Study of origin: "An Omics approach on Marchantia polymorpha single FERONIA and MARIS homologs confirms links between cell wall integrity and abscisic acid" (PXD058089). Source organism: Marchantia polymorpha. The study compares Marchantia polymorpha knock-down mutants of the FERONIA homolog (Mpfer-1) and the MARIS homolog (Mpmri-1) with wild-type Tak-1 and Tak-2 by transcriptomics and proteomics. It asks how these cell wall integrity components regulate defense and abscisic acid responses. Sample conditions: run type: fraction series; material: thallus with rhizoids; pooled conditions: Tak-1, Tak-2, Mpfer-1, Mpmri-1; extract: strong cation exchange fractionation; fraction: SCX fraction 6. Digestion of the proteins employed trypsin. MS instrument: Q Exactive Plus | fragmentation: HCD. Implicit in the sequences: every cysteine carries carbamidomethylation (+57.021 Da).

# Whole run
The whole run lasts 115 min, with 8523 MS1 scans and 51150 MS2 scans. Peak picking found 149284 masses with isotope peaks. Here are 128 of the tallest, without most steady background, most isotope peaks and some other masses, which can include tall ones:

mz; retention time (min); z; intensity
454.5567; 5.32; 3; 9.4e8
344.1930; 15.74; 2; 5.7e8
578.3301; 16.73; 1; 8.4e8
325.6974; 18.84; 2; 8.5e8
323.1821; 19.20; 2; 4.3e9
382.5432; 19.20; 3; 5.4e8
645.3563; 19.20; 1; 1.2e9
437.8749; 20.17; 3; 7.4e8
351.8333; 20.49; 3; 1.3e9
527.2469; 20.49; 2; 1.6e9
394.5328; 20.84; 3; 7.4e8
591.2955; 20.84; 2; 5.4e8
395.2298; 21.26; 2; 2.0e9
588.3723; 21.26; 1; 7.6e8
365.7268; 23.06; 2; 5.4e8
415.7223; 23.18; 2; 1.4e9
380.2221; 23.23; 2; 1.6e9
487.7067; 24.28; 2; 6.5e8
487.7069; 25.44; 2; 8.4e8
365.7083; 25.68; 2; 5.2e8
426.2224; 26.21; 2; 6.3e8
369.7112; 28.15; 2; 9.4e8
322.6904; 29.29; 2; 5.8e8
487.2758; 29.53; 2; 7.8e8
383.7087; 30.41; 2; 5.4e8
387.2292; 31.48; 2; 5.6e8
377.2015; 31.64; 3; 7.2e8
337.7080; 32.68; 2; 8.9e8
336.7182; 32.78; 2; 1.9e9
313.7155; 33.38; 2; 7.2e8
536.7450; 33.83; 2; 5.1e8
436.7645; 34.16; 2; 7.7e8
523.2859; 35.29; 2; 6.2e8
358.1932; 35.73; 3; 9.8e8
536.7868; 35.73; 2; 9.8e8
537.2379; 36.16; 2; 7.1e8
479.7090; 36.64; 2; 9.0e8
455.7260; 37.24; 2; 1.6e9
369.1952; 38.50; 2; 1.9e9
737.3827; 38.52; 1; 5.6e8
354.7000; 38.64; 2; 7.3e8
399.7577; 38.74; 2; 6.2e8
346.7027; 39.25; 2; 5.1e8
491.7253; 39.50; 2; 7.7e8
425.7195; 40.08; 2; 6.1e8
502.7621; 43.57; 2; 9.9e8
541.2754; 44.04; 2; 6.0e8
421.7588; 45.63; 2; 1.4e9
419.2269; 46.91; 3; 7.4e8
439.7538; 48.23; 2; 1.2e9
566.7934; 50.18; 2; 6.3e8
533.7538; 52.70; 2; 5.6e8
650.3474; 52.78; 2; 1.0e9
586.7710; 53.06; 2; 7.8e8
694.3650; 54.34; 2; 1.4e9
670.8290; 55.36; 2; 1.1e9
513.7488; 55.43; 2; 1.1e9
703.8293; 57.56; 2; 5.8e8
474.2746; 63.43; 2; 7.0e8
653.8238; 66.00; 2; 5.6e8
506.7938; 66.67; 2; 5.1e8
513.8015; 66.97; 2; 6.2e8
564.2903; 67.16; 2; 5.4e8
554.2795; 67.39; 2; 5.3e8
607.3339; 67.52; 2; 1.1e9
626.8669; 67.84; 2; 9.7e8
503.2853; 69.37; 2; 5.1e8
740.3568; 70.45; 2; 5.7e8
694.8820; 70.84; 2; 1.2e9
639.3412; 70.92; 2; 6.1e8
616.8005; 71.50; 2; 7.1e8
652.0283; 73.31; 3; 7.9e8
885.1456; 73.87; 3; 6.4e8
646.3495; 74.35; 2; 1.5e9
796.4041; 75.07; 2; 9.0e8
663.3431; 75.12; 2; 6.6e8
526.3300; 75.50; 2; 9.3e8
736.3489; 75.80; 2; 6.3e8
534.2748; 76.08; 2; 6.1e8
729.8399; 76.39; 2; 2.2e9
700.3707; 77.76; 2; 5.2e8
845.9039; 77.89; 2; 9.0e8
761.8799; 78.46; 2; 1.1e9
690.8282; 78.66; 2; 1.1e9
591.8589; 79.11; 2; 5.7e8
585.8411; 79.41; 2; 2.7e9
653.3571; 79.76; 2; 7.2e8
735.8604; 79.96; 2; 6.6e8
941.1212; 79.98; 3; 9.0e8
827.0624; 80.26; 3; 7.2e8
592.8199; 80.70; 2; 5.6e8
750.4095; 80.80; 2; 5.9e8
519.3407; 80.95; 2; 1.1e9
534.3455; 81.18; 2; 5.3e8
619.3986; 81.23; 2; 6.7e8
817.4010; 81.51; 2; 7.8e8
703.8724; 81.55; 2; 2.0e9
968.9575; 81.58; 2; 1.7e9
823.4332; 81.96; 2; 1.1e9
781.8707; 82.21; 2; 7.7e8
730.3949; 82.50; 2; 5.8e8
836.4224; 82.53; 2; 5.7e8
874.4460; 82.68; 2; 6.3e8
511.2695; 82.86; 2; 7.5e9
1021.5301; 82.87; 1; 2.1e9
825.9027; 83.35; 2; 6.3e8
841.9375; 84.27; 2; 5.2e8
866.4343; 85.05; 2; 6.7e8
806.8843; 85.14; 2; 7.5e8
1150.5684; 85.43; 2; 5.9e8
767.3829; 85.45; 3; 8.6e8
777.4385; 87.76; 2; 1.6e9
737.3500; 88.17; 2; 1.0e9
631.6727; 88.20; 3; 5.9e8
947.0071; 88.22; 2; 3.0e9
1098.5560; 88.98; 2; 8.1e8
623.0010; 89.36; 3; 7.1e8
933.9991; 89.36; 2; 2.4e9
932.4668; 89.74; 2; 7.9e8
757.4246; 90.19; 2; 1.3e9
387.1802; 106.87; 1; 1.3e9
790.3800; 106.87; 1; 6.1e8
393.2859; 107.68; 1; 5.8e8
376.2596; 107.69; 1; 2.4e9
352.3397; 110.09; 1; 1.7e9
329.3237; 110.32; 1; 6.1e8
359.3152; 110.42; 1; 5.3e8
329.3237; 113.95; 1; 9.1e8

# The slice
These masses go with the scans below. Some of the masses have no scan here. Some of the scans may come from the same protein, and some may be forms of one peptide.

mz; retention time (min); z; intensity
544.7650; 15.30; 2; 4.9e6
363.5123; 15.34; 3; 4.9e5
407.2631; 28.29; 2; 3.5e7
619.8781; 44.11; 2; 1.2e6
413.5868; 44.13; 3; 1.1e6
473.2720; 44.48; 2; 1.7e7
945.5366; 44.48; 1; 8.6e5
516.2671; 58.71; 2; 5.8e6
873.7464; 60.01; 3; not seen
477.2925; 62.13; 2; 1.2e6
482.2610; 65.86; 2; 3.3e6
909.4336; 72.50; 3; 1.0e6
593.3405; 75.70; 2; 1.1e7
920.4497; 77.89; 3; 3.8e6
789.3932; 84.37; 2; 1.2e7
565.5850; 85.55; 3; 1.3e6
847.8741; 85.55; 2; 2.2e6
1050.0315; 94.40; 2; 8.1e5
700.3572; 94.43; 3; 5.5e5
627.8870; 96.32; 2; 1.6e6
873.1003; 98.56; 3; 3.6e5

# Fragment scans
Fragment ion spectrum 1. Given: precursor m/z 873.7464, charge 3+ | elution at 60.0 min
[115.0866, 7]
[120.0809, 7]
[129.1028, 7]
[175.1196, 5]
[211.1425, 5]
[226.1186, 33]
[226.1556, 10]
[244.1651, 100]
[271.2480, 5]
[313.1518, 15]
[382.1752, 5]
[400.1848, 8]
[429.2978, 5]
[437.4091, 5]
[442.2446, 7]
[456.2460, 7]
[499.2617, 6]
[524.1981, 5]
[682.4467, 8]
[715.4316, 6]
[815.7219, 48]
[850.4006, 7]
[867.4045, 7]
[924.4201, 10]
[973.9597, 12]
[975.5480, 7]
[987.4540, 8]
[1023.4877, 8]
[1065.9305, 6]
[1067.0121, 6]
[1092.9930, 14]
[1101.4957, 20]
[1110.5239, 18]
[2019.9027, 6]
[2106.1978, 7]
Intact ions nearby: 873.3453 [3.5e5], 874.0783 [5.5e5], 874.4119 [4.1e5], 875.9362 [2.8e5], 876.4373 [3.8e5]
Call: SSPQSSVVNGSSSLSEVHSGSYPDPK (confidence 90%)
Protein: RING-type E3 ubiquitin transferase (AXG93_773s1470, A0A176W9Z3)
Annotated peaks:
244.1651	y2
815.7219	y24^3
226.1186	internal-PQ
1110.5239	y22^2
313.1518	internal-SPQ
973.9597	y19^2
226.1556	y2-H2O
924.4201	y18^2
987.4540	y9
400.1848	b4
1023.4877	y20^2
867.4045	y17^2
129.1028	y1-H2O
456.2460	y4
850.4006	y8
1067.0121	y21^2
382.1752	b4-H2O

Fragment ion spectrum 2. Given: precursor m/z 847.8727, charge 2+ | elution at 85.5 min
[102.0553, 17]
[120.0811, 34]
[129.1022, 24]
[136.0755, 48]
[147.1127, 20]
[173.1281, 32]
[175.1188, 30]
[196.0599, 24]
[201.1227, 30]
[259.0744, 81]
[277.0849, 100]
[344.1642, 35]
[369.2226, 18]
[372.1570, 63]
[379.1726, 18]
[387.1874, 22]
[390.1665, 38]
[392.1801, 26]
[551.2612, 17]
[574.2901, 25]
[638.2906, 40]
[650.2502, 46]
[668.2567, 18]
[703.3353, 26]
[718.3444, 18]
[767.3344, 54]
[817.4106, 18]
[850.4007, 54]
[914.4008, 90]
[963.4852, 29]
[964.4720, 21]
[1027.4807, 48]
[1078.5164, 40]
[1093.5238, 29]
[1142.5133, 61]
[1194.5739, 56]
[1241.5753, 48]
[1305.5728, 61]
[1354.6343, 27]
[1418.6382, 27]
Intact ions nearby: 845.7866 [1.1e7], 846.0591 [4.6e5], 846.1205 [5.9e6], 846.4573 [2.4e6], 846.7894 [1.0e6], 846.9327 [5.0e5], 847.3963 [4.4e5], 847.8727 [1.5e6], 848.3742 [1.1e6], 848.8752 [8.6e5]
Call: EM[Oxidation]IYDLFESATGM[Oxidation]R (confidence 99%)
Protein: NAD(P)H-quinone oxidoreductase subunit H, chloroplastic (ndhH, P12131)
Annotated peaks:
277.0849	b2
914.4008	y8
259.0744	b2-H2O
372.1570	b3-H2O
1305.5728	y11
1142.5133	y10
767.3344	y7
850.4007	y8-CH4SO
1241.5753	y11-CH4SO
1027.4807	y9
136.0755	Y immonium
650.2502	b5-H2O
1078.5164	y10-CH4SO
638.2906	y6
390.1665	b3
120.0811	F immonium
175.1188	y1
963.4852	y9-CH4SO
392.1801	internal-IYD
703.3353	y7-CH4SO
574.2901	y6-CH4SO
668.2567	b5
379.1726	y3
551.2612	y5
102.0553	a1
Apparently also in the isolation window: TVDALTEFVNAEAGTR [z=2] - b2 201.1227, b4 387.1874, y7 718.3444, y8 817.4106, y10 1093.5238, y11 1194.5739

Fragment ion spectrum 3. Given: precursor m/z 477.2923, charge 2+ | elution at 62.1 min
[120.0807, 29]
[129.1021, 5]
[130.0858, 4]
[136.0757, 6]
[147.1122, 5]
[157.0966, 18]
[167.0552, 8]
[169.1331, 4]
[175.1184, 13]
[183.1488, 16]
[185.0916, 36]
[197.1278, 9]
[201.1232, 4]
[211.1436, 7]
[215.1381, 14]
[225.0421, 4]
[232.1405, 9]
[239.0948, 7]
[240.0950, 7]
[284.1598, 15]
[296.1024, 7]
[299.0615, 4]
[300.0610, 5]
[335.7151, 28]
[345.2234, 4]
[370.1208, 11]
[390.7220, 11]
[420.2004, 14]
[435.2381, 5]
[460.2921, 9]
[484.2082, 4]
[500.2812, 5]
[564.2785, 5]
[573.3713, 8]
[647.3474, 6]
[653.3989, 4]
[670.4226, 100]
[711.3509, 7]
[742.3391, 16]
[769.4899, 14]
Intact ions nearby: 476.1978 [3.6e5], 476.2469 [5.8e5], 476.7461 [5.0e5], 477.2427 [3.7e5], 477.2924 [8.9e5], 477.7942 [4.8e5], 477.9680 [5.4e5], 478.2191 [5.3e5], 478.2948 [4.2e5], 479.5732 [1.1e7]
Call: SPVPLALTR (confidence 99%)
Protein: RING-type E3 ubiquitin transferase (AXG93_773s1470, A0A176W9Z3)
Annotated peaks:
670.4226	y6
185.0916	b2
335.7151	y6^2
157.0966	a2
183.1488	internal-PL-CO
284.1598	b3
215.1381	internal-LT
769.4899	y7
175.1184	y1
197.1278	internal-PV
573.3713	y5
211.1436	internal-PL
169.1331	internal-PV-CO
653.3989	y6-NH3

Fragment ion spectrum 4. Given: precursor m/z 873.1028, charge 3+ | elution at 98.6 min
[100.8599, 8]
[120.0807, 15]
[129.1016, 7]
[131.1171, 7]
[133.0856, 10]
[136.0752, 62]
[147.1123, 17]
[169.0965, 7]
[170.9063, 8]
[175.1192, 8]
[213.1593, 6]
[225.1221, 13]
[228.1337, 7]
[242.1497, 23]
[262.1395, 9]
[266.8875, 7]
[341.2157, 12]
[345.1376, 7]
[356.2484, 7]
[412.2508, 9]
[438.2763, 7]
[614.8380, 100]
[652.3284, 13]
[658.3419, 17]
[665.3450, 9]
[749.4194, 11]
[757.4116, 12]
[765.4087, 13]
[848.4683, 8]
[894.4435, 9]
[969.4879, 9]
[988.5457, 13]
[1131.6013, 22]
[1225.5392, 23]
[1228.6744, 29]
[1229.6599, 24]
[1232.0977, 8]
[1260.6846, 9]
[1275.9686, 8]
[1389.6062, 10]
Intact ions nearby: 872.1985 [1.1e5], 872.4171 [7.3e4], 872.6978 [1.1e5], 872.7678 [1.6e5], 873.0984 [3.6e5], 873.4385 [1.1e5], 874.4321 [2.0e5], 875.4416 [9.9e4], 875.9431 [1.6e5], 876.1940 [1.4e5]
Call: TGADPPILEDSEYPPWVFNLLDK via the M+1 peak (confidence 90%)
Protein: Large ribosomal subunit protein mL54 (AXG93_620s1290, A0A176VSF3)
Annotated peaks:
614.8380	y10^2
136.0752	Y immonium
1228.6744	y10
1225.5392	b12
1131.6013	y9
147.1123	y1
120.0807	F immonium
652.3284	b7
765.4087	b8
341.2157	internal-NLL
749.4194	y6
262.1395	y2
894.4435	b9
665.3450	internal-PPILED
228.1337	internal-NL
345.1376	b4
129.1016	y1-H2O

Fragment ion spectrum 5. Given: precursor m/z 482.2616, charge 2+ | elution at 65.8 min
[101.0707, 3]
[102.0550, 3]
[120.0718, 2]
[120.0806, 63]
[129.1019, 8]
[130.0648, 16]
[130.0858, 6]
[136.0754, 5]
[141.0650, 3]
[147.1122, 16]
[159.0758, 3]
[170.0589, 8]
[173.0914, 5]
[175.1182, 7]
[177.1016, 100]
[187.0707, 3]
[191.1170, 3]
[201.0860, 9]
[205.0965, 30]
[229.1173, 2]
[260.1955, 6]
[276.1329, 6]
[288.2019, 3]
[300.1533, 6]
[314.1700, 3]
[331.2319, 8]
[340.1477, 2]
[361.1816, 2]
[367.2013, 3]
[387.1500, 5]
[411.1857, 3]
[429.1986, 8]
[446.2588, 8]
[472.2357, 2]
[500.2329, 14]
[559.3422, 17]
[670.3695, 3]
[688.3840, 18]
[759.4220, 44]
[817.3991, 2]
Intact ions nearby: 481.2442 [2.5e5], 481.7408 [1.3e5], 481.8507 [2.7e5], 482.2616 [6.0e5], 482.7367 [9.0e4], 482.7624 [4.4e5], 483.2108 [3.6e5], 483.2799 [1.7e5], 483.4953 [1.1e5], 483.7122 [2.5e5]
Call: GFAEIDAIK (confidence 99%)
Protein: Peroxidase (Mp_3g12230, A0AAF6B005)
Annotated peaks:
177.1016	a2
120.0806	F immonium
759.4220	y7
205.0965	b2
688.3840	y6
559.3422	y5
147.1122	y1
201.0860	internal-AE
129.1019	y1-H2O
331.2319	y3
429.1986	internal-AEID
446.2588	y4
130.0858	y1-NH3
300.1533	internal-IDA
276.1329	b3
260.1955	y2
173.0914	internal-AE-CO
670.3695	y6-H2O
102.0550	E immonium
187.0707	internal-DA
314.1700	internal-AEI
159.0758	internal-DA-CO
229.1173	internal-ID
817.3991	b8

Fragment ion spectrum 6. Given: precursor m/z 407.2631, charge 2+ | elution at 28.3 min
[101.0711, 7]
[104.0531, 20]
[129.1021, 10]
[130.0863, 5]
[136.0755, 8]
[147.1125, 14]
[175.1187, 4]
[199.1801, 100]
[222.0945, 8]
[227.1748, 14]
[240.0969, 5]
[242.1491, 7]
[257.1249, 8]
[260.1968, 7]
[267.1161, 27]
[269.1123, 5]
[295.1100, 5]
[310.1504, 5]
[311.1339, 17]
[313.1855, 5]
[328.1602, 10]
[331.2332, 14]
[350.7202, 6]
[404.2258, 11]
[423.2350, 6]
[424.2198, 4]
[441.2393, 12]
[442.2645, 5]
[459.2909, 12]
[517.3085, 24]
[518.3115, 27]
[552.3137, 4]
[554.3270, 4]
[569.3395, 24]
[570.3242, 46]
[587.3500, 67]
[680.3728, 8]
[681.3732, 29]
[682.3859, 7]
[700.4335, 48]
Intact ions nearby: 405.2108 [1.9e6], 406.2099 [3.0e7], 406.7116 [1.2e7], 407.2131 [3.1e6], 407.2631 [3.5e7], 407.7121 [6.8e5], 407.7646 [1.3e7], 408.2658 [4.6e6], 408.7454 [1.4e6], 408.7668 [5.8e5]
Call: IIQQALK (confidence 99%)
Protein: NAD(P)H-quinone oxidoreductase subunit H, chloroplastic (ndhH, P12131)
Annotated peaks:
199.1801	a2
587.3500	y5
700.4335	y6
570.3242	y5-NH3
331.2332	y3
227.1748	b2
147.1125	y1
459.2909	y4
129.1021	y1-H2O
328.1602	internal-QQA
257.1249	internal-QQ
260.1968	y2
242.1491	internal-IQ
101.0711	Q immonium
350.7202	y6^2
130.0863	y1-NH3
313.1855	internal-QAL
442.2645	y4-NH3
554.3270	b5

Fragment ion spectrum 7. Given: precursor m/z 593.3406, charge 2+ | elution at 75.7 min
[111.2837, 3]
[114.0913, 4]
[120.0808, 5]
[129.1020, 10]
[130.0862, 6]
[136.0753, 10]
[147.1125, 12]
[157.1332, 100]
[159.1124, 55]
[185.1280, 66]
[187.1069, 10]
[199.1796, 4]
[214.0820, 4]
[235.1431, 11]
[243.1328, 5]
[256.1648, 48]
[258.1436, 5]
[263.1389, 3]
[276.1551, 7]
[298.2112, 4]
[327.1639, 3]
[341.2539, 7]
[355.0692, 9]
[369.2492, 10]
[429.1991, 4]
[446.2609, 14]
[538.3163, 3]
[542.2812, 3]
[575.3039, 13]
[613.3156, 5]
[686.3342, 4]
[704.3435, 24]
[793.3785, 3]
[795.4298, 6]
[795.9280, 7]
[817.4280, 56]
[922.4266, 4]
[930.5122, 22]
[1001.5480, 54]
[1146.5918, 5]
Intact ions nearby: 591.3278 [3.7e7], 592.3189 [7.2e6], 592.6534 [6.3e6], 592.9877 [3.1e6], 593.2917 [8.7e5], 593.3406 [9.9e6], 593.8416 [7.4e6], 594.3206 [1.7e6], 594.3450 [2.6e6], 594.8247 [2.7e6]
Call: AIAILEEGIEK (confidence 99%)
Protein: Uncharacterized protein (Mp_1g06120, A0AAF6AM18)
Annotated peaks:
157.1332	a2
185.1280	b2
817.4280	y7
1001.5480	y9
256.1648	b3
704.3435	y6
930.5122	y8
446.2609	y4
575.3039	y5
147.1125	y1
369.2492	b4
129.1020	y1-H2O
276.1551	y2
341.2539	a4
130.0862	y1-NH3
243.1328	internal-LE
258.1436	y2-H2O
686.3342	y6-H2O
429.1991	internal-LEEG
298.2112	internal-IAI

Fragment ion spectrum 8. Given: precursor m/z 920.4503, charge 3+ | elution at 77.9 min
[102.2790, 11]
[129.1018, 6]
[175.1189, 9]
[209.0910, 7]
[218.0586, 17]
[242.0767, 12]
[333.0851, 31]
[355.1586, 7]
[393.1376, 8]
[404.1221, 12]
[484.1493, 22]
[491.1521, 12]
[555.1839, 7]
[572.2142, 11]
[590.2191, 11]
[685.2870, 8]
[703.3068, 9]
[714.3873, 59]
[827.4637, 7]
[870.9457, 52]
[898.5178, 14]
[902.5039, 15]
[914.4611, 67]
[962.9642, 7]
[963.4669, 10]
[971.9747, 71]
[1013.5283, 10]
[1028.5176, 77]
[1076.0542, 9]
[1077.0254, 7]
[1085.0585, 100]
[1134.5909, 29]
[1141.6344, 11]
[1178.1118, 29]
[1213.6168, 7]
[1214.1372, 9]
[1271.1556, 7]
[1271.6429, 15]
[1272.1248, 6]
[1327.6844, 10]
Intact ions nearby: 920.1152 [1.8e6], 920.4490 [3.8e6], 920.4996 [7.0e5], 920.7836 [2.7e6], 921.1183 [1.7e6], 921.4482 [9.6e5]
Call: GCDASVLLDSPTNTGEKDALPNAGSLR via the M+1 peak (confidence 99%)
Protein: Peroxidase (Mp_3g12230, A0AAF6B005)
Annotated peaks:
1085.0585	y21^2
1028.5176	y20^2
971.9747	y19^2
914.4611	y18^2
714.3873	y7
870.9457	y17^2
333.0851	b3
1134.5909	y22^2
1178.1118	y23^2
218.0586	b2
898.5178	y9
404.1221	b4
491.1521	b5
590.2191	b6
572.2142	b6-H2O
1141.6344	y11
1327.6844	y13
1013.5283	y10
963.4669	y19-NH3^2
175.1189	y1
1076.0542	y21-H2O^2
703.3068	b7
685.2870	b7-H2O
1213.6168	y24^2
962.9642	y19-H2O^2
827.4637	y8

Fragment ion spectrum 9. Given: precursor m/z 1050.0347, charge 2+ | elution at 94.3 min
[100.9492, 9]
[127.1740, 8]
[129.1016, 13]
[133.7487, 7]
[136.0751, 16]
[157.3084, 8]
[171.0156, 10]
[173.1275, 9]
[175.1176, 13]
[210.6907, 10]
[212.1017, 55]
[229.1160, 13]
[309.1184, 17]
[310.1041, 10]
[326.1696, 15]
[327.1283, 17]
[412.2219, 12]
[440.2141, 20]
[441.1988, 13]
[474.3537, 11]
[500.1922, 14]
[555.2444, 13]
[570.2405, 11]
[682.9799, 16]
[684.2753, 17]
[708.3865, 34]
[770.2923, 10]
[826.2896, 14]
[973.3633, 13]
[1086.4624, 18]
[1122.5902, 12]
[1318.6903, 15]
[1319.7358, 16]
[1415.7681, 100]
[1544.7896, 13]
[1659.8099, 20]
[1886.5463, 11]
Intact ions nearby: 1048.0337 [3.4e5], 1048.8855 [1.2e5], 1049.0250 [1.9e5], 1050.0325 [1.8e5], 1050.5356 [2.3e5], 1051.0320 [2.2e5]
Call: NPDIDEPPVLSLEEYLQK (confidence 90%)
Protein: Uncharacterized protein (Mp_1g06120, A0AAF6AM18)
Annotated peaks:
1415.7681	y12
212.1017	b2
708.3865	y12^2
440.2141	b4
1659.8099	y14
309.1184	b3-H2O
684.2753	b6
327.1283	b3
136.0751	Y immonium
326.1696	internal-PDI
1318.6903	y11
129.1016	y1-H2O
1544.7896	y13
555.2444	b5
229.1160	internal-DI
1122.5902	y9
570.2405	internal-PDIDE
310.1041	b3-NH3

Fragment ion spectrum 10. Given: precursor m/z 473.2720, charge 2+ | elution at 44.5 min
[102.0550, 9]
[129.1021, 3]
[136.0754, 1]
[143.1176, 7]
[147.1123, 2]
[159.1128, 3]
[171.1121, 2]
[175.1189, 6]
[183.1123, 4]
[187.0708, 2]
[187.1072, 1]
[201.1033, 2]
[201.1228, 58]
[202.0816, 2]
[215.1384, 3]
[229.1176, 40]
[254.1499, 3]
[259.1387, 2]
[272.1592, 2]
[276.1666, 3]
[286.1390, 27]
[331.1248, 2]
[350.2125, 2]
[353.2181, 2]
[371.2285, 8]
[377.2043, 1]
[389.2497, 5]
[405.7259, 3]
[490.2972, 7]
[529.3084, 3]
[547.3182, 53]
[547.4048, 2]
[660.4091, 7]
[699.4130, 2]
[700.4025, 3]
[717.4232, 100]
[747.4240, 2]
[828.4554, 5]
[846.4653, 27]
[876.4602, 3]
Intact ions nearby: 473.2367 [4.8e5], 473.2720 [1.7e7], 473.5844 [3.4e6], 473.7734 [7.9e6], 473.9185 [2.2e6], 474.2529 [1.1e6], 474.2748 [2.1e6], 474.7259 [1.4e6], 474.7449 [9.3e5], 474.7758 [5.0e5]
Call: VEGIGTITR (confidence 99%)
Protein: a variant or close relative of NAD(P)H-quinone oxidoreductase subunit H, chloroplastic (ndhH, P12131)
Annotated peaks:
717.4232	y7
201.1228	a2
547.3182	y5
229.1176	b2
846.4653	y8
286.1390	b3
102.0550	E immonium
143.1176	internal-GI-CO
490.2972	y4
175.1189	y1
389.2497	y3
828.4554	y8-H2O
529.3084	y5-H2O
254.1499	internal-IGT-H2O
215.1384	internal-TI
276.1666	y2
700.4025	y7-NH3
187.0708	internal-EG
171.1121	internal-GI
350.2125	y7-H2O^2
259.1387	y2-NH3
699.4130	y7-H2O
272.1592	internal-IGT

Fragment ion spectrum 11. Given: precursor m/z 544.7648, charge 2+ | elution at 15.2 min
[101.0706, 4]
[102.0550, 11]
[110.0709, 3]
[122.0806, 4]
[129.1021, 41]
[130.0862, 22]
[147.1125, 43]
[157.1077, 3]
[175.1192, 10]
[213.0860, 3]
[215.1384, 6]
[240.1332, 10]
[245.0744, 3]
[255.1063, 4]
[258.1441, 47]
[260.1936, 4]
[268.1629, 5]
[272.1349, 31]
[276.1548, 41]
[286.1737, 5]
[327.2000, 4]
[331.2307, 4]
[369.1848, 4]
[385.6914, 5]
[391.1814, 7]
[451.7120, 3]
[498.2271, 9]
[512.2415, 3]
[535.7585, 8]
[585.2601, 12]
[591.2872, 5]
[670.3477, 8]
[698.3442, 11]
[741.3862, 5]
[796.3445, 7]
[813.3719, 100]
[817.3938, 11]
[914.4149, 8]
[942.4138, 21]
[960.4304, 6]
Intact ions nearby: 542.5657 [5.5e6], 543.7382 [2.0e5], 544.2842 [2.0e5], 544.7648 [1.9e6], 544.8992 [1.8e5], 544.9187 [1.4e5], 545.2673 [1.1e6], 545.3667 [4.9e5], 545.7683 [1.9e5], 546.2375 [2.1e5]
Call: RDPESLDEK (confidence 99%)
Protein: Large ribosomal subunit protein mL54 (AXG93_620s1290, A0A176VSF3)
Annotated peaks:
813.3719	b7
258.1441	y2-H2O
147.1125	y1
129.1021	y1-H2O
276.1548	y2
272.1349	b2
130.0862	y1-NH3
942.4138	b8
585.2601	b5
698.3442	b6
817.3938	y7
102.0550	E immonium
498.2271	b4
914.4149	y8-H2O
670.3477	a6
535.7585	precursor-H2O^2
391.1814	y3
796.3445	b7-NH3
369.1848	b3
255.1063	b2-NH3
213.0860	internal-DP
245.0744	internal-DE

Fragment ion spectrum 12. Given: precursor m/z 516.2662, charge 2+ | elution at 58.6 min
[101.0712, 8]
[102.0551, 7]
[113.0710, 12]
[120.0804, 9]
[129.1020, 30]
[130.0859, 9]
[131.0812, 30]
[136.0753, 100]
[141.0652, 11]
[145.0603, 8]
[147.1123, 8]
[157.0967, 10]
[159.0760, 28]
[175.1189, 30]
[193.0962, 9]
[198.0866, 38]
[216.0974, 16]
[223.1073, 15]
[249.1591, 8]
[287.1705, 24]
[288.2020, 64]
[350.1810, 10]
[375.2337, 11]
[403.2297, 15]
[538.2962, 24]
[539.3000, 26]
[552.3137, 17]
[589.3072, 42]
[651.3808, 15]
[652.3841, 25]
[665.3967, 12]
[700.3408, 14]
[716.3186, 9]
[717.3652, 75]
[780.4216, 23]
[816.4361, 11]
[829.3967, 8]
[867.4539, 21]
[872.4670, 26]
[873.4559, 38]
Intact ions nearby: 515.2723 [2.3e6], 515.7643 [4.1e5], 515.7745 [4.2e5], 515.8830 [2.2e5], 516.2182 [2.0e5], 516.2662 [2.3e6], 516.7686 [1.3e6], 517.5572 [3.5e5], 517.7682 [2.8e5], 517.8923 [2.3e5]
Call: ASGVQWDLR (confidence 99%)
Protein: NAD(P)H-quinone oxidoreductase subunit H, chloroplastic (ndhH, P12131)
Annotated peaks:
717.3652	y5
288.2020	y2
589.3072	y4
198.0866	b3-H2O
873.4559	y7
129.1020	internal-GV-CO
131.0812	a2
175.1189	y1
159.0760	b2
216.0974	b3
403.2297	y3
700.3408	y5-NH3
141.0652	b2-H2O
816.4361	y6
350.1810	y5-H2O^2
157.0967	internal-GV
101.0712	Q immonium
145.0603	internal-SG

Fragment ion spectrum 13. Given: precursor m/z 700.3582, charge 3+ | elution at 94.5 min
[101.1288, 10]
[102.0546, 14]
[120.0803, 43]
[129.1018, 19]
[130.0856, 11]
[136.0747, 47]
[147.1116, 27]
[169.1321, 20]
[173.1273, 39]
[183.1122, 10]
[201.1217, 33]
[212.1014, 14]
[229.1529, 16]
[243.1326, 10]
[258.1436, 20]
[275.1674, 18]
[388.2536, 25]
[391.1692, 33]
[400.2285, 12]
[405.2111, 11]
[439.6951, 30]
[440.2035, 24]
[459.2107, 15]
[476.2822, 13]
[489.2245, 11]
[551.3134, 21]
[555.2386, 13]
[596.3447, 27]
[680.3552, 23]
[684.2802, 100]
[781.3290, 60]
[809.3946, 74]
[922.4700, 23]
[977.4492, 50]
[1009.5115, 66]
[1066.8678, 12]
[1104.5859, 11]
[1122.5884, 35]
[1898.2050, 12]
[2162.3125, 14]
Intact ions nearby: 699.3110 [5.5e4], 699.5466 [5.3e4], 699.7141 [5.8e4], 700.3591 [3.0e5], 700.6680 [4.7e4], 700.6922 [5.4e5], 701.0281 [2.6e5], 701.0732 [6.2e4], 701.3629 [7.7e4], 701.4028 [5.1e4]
The same neutral mass as scan 9, at another charge and at about the same time. Shared peaks include that scan's b2, b4, b5, b6 and y9.
Call: NPDIDEPPVLSLEEYLQK (confidence 95%) / PNDIDEPPVLSLEEYLQK (confidence 5%)
Protein: Uncharacterized protein (Mp_1g06120, A0AAF6AM18)
Annotated peaks, assuming the first:
684.2802	b6
809.3946	y6
1009.5115	y8
781.3290	b7
977.4492	b9
136.0747	Y immonium
173.1273	internal-LS-CO
1122.5884	y9
201.1217	internal-LS
147.1116	y1
388.2536	y3
440.2035	b4
922.4700	y7
680.3552	y5
551.3134	y4
258.1436	y2-NH3
129.1018	y1-H2O
275.1674	y2
212.1014	b2
102.0546	E immonium
555.2386	b5
1104.5859	y9-H2O
130.0856	y1-NH3
405.2111	y6^2
183.1122	internal-LS-H2O
243.1326	internal-LE

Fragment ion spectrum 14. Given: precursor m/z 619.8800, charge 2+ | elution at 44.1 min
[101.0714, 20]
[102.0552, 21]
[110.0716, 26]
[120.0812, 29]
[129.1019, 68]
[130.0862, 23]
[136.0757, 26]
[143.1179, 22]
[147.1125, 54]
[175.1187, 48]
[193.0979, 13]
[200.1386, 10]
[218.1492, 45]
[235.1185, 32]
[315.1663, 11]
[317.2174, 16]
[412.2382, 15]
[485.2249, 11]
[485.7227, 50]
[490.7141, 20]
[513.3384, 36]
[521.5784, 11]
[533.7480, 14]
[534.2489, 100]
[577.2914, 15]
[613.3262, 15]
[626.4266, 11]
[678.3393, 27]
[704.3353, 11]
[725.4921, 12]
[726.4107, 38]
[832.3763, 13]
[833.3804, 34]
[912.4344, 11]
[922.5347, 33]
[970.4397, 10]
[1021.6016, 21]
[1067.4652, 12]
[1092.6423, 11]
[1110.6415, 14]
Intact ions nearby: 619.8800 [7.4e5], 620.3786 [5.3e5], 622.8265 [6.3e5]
Call: KGEAQVIPVVAK (confidence 99%)
Protein: Large ribosomal subunit protein mL54 (AXG93_620s1290, A0A176VSF3)
Annotated peaks:
129.1019	y1-H2O
147.1125	y1
218.1492	y2
726.4107	b7
513.3384	y5
922.5347	b9
130.0862	y1-NH3
102.0552	E immonium
1021.6016	b10
101.0714	Q immonium
317.2174	y3
613.3262	b6
412.2382	b8^2
1110.6415	y11
725.4921	y7
626.4266	y6
1092.6423	b11
315.1663	b3
200.1386	y2-H2O

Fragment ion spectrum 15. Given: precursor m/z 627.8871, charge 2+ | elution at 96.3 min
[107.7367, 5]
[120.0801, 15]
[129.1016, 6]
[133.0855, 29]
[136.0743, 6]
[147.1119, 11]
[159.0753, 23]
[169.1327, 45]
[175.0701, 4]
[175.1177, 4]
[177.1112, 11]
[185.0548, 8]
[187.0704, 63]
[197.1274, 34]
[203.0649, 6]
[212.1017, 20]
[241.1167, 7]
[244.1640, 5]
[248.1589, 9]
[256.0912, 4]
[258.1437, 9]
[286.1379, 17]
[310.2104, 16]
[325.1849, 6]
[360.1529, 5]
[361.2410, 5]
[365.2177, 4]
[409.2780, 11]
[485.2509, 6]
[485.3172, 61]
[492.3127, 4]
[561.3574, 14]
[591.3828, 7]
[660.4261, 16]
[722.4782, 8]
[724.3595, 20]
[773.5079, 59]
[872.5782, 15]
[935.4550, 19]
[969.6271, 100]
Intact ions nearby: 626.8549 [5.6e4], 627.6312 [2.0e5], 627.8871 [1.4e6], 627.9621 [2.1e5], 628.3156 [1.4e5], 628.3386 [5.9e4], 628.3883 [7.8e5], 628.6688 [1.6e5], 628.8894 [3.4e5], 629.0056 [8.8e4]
Call: DAVPVLVSLLTK (confidence 99%)
Protein: RING-type E3 ubiquitin transferase (AXG93_773s1470, A0A176W9Z3)
Annotated peaks:
969.6271	y9
187.0704	b2
485.3172	y9^2
773.5079	y7
169.1327	internal-VP-CO
197.1274	internal-VP
159.0753	a2
286.1379	b3
660.4261	y6
310.2104	internal-PVL
872.5782	y8
561.3574	y5
147.1119	y1
409.2780	internal-VPVL
258.1437	a3
248.1589	y2
129.1016	y1-H2O
361.2410	y3

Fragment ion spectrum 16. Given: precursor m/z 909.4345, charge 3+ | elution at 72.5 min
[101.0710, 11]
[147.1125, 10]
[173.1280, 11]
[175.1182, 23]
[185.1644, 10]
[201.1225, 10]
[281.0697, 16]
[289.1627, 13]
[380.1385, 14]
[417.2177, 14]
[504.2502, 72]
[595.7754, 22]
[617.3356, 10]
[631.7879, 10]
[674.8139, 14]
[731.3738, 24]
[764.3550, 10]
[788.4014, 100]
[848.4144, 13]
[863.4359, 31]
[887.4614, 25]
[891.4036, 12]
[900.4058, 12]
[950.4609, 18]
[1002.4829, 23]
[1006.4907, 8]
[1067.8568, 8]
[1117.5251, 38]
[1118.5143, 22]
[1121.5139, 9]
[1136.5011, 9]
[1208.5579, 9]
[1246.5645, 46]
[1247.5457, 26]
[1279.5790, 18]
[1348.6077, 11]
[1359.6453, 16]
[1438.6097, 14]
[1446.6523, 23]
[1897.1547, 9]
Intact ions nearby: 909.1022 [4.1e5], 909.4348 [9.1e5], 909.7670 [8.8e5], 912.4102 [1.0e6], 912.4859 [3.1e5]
Call: GLQVHDNVSGNSASLEDDVGNISQNR via the M+1 peak (confidence 99%)
Protein: RING-type E3 ubiquitin transferase (AXG93_773s1470, A0A176W9Z3)
Annotated peaks:
788.4014	y7
504.2502	y4
1246.5645	y11
1117.5251	y10
863.4359	b8
887.4614	y8
731.3738	y6
175.1182	y1
1002.4829	y9
1446.6523	y13
595.7754	b12-H2O^2
950.4609	b9
1279.5790	b13
1359.6453	y12
674.8139	b14-H2O^2
417.2177	y3
289.1627	y2
1348.6077	b14-H2O
101.0710	Q immonium
173.1280	internal-SL-CO
631.7879	b13-NH3^2
764.3550	b7
201.1225	internal-SL
617.3356	y5
1208.5579	b12
1121.5139	b11

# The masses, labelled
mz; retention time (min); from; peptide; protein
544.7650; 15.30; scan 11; RDPESLDEK; Large ribosomal subunit protein mL54 (A0A176VSF3)
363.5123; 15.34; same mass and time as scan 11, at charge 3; RDPESLDEK; Large ribosomal subunit protein mL54 (A0A176VSF3)
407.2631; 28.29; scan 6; IIQQALK; ndhH
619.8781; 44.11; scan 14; KGEAQVIPVVAK; Large ribosomal subunit protein mL54 (A0A176VSF3)
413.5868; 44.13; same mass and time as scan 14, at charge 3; KGEAQVIPVVAK; Large ribosomal subunit protein mL54 (A0A176VSF3)
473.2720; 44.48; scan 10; VEGIGTITR; a variant or close relative of ndhH
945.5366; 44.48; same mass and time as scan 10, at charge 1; VEGIGTITR; a variant or close relative of ndhH
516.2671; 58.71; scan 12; ASGVQWDLR; ndhH
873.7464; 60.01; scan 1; SSPQSSVVNGSSSLSEVHSGSYPDPK; RING-type E3 ubiquitin transferase (A0A176W9Z3)
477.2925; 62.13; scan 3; SPVPLALTR; RING-type E3 ubiquitin transferase (A0A176W9Z3)
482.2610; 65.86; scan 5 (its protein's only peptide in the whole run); GFAEIDAIK; Peroxidase (A0AAF6B005) (rests on one peptide)
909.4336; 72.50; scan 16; GLQVHDNVSGNSASLEDDVGNISQNR via the M+1 peak; RING-type E3 ubiquitin transferase (A0A176W9Z3)
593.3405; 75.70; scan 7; AIAILEEGIEK; Uncharacterized protein (A0AAF6AM18)
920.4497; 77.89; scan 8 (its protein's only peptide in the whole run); GCDASVLLDSPTNTGEKDALPNAGSLR via the M+1 peak; Peroxidase (A0AAF6B005) (rests on one peptide)
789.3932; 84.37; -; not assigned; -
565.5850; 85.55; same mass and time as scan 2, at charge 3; EM[Oxidation]IYDLFESATGM[Oxidation]R; ndhH
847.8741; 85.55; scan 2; EM[Oxidation]IYDLFESATGM[Oxidation]R; ndhH
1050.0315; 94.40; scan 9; NPDIDEPPVLSLEEYLQK; Uncharacterized protein (A0AAF6AM18)
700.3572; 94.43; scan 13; NPDIDEPPVLSLEEYLQK; Uncharacterized protein (A0AAF6AM18)
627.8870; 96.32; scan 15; DAVPVLVSLLTK; RING-type E3 ubiquitin transferase (A0A176W9Z3)
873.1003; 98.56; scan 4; TGADPPILEDSEYPPWVFNLLDK via the M+1 peak; Large ribosomal subunit protein mL54 (A0A176VSF3)

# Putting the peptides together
- Scans 1, 3, 15 and 16: 4 peptides of RING-type E3 ubiquitin transferase (AXG93_773s1470, A0A176W9Z3). These scans cover residues 115-140, 275-300, 372-380 and 608-619 of its 731 residues.
- Scans 2, 6, 10 and 12: 4 peptides of NAD(P)H-quinone oxidoreductase subunit H, chloroplastic (ndhH, P12131) or of its close relatives.
- Scans 4, 11 and 14: 3 peptides of Large ribosomal subunit protein mL54 (AXG93_620s1290, A0A176VSF3). These scans cover residues 31-42, 57-79 and 89-97 of its 121 residues.
- Scans 5 and 8: 2 peptides of Peroxidase (Mp_3g12230, A0AAF6B005). These scans cover residues 73-108 of its 328 residues.
- Scans 7, 9 and 13: 2 peptides of Uncharacterized protein (Mp_1g06120, A0AAF6AM18). These scans cover residues 332-342 and 458-475 of its 580 residues.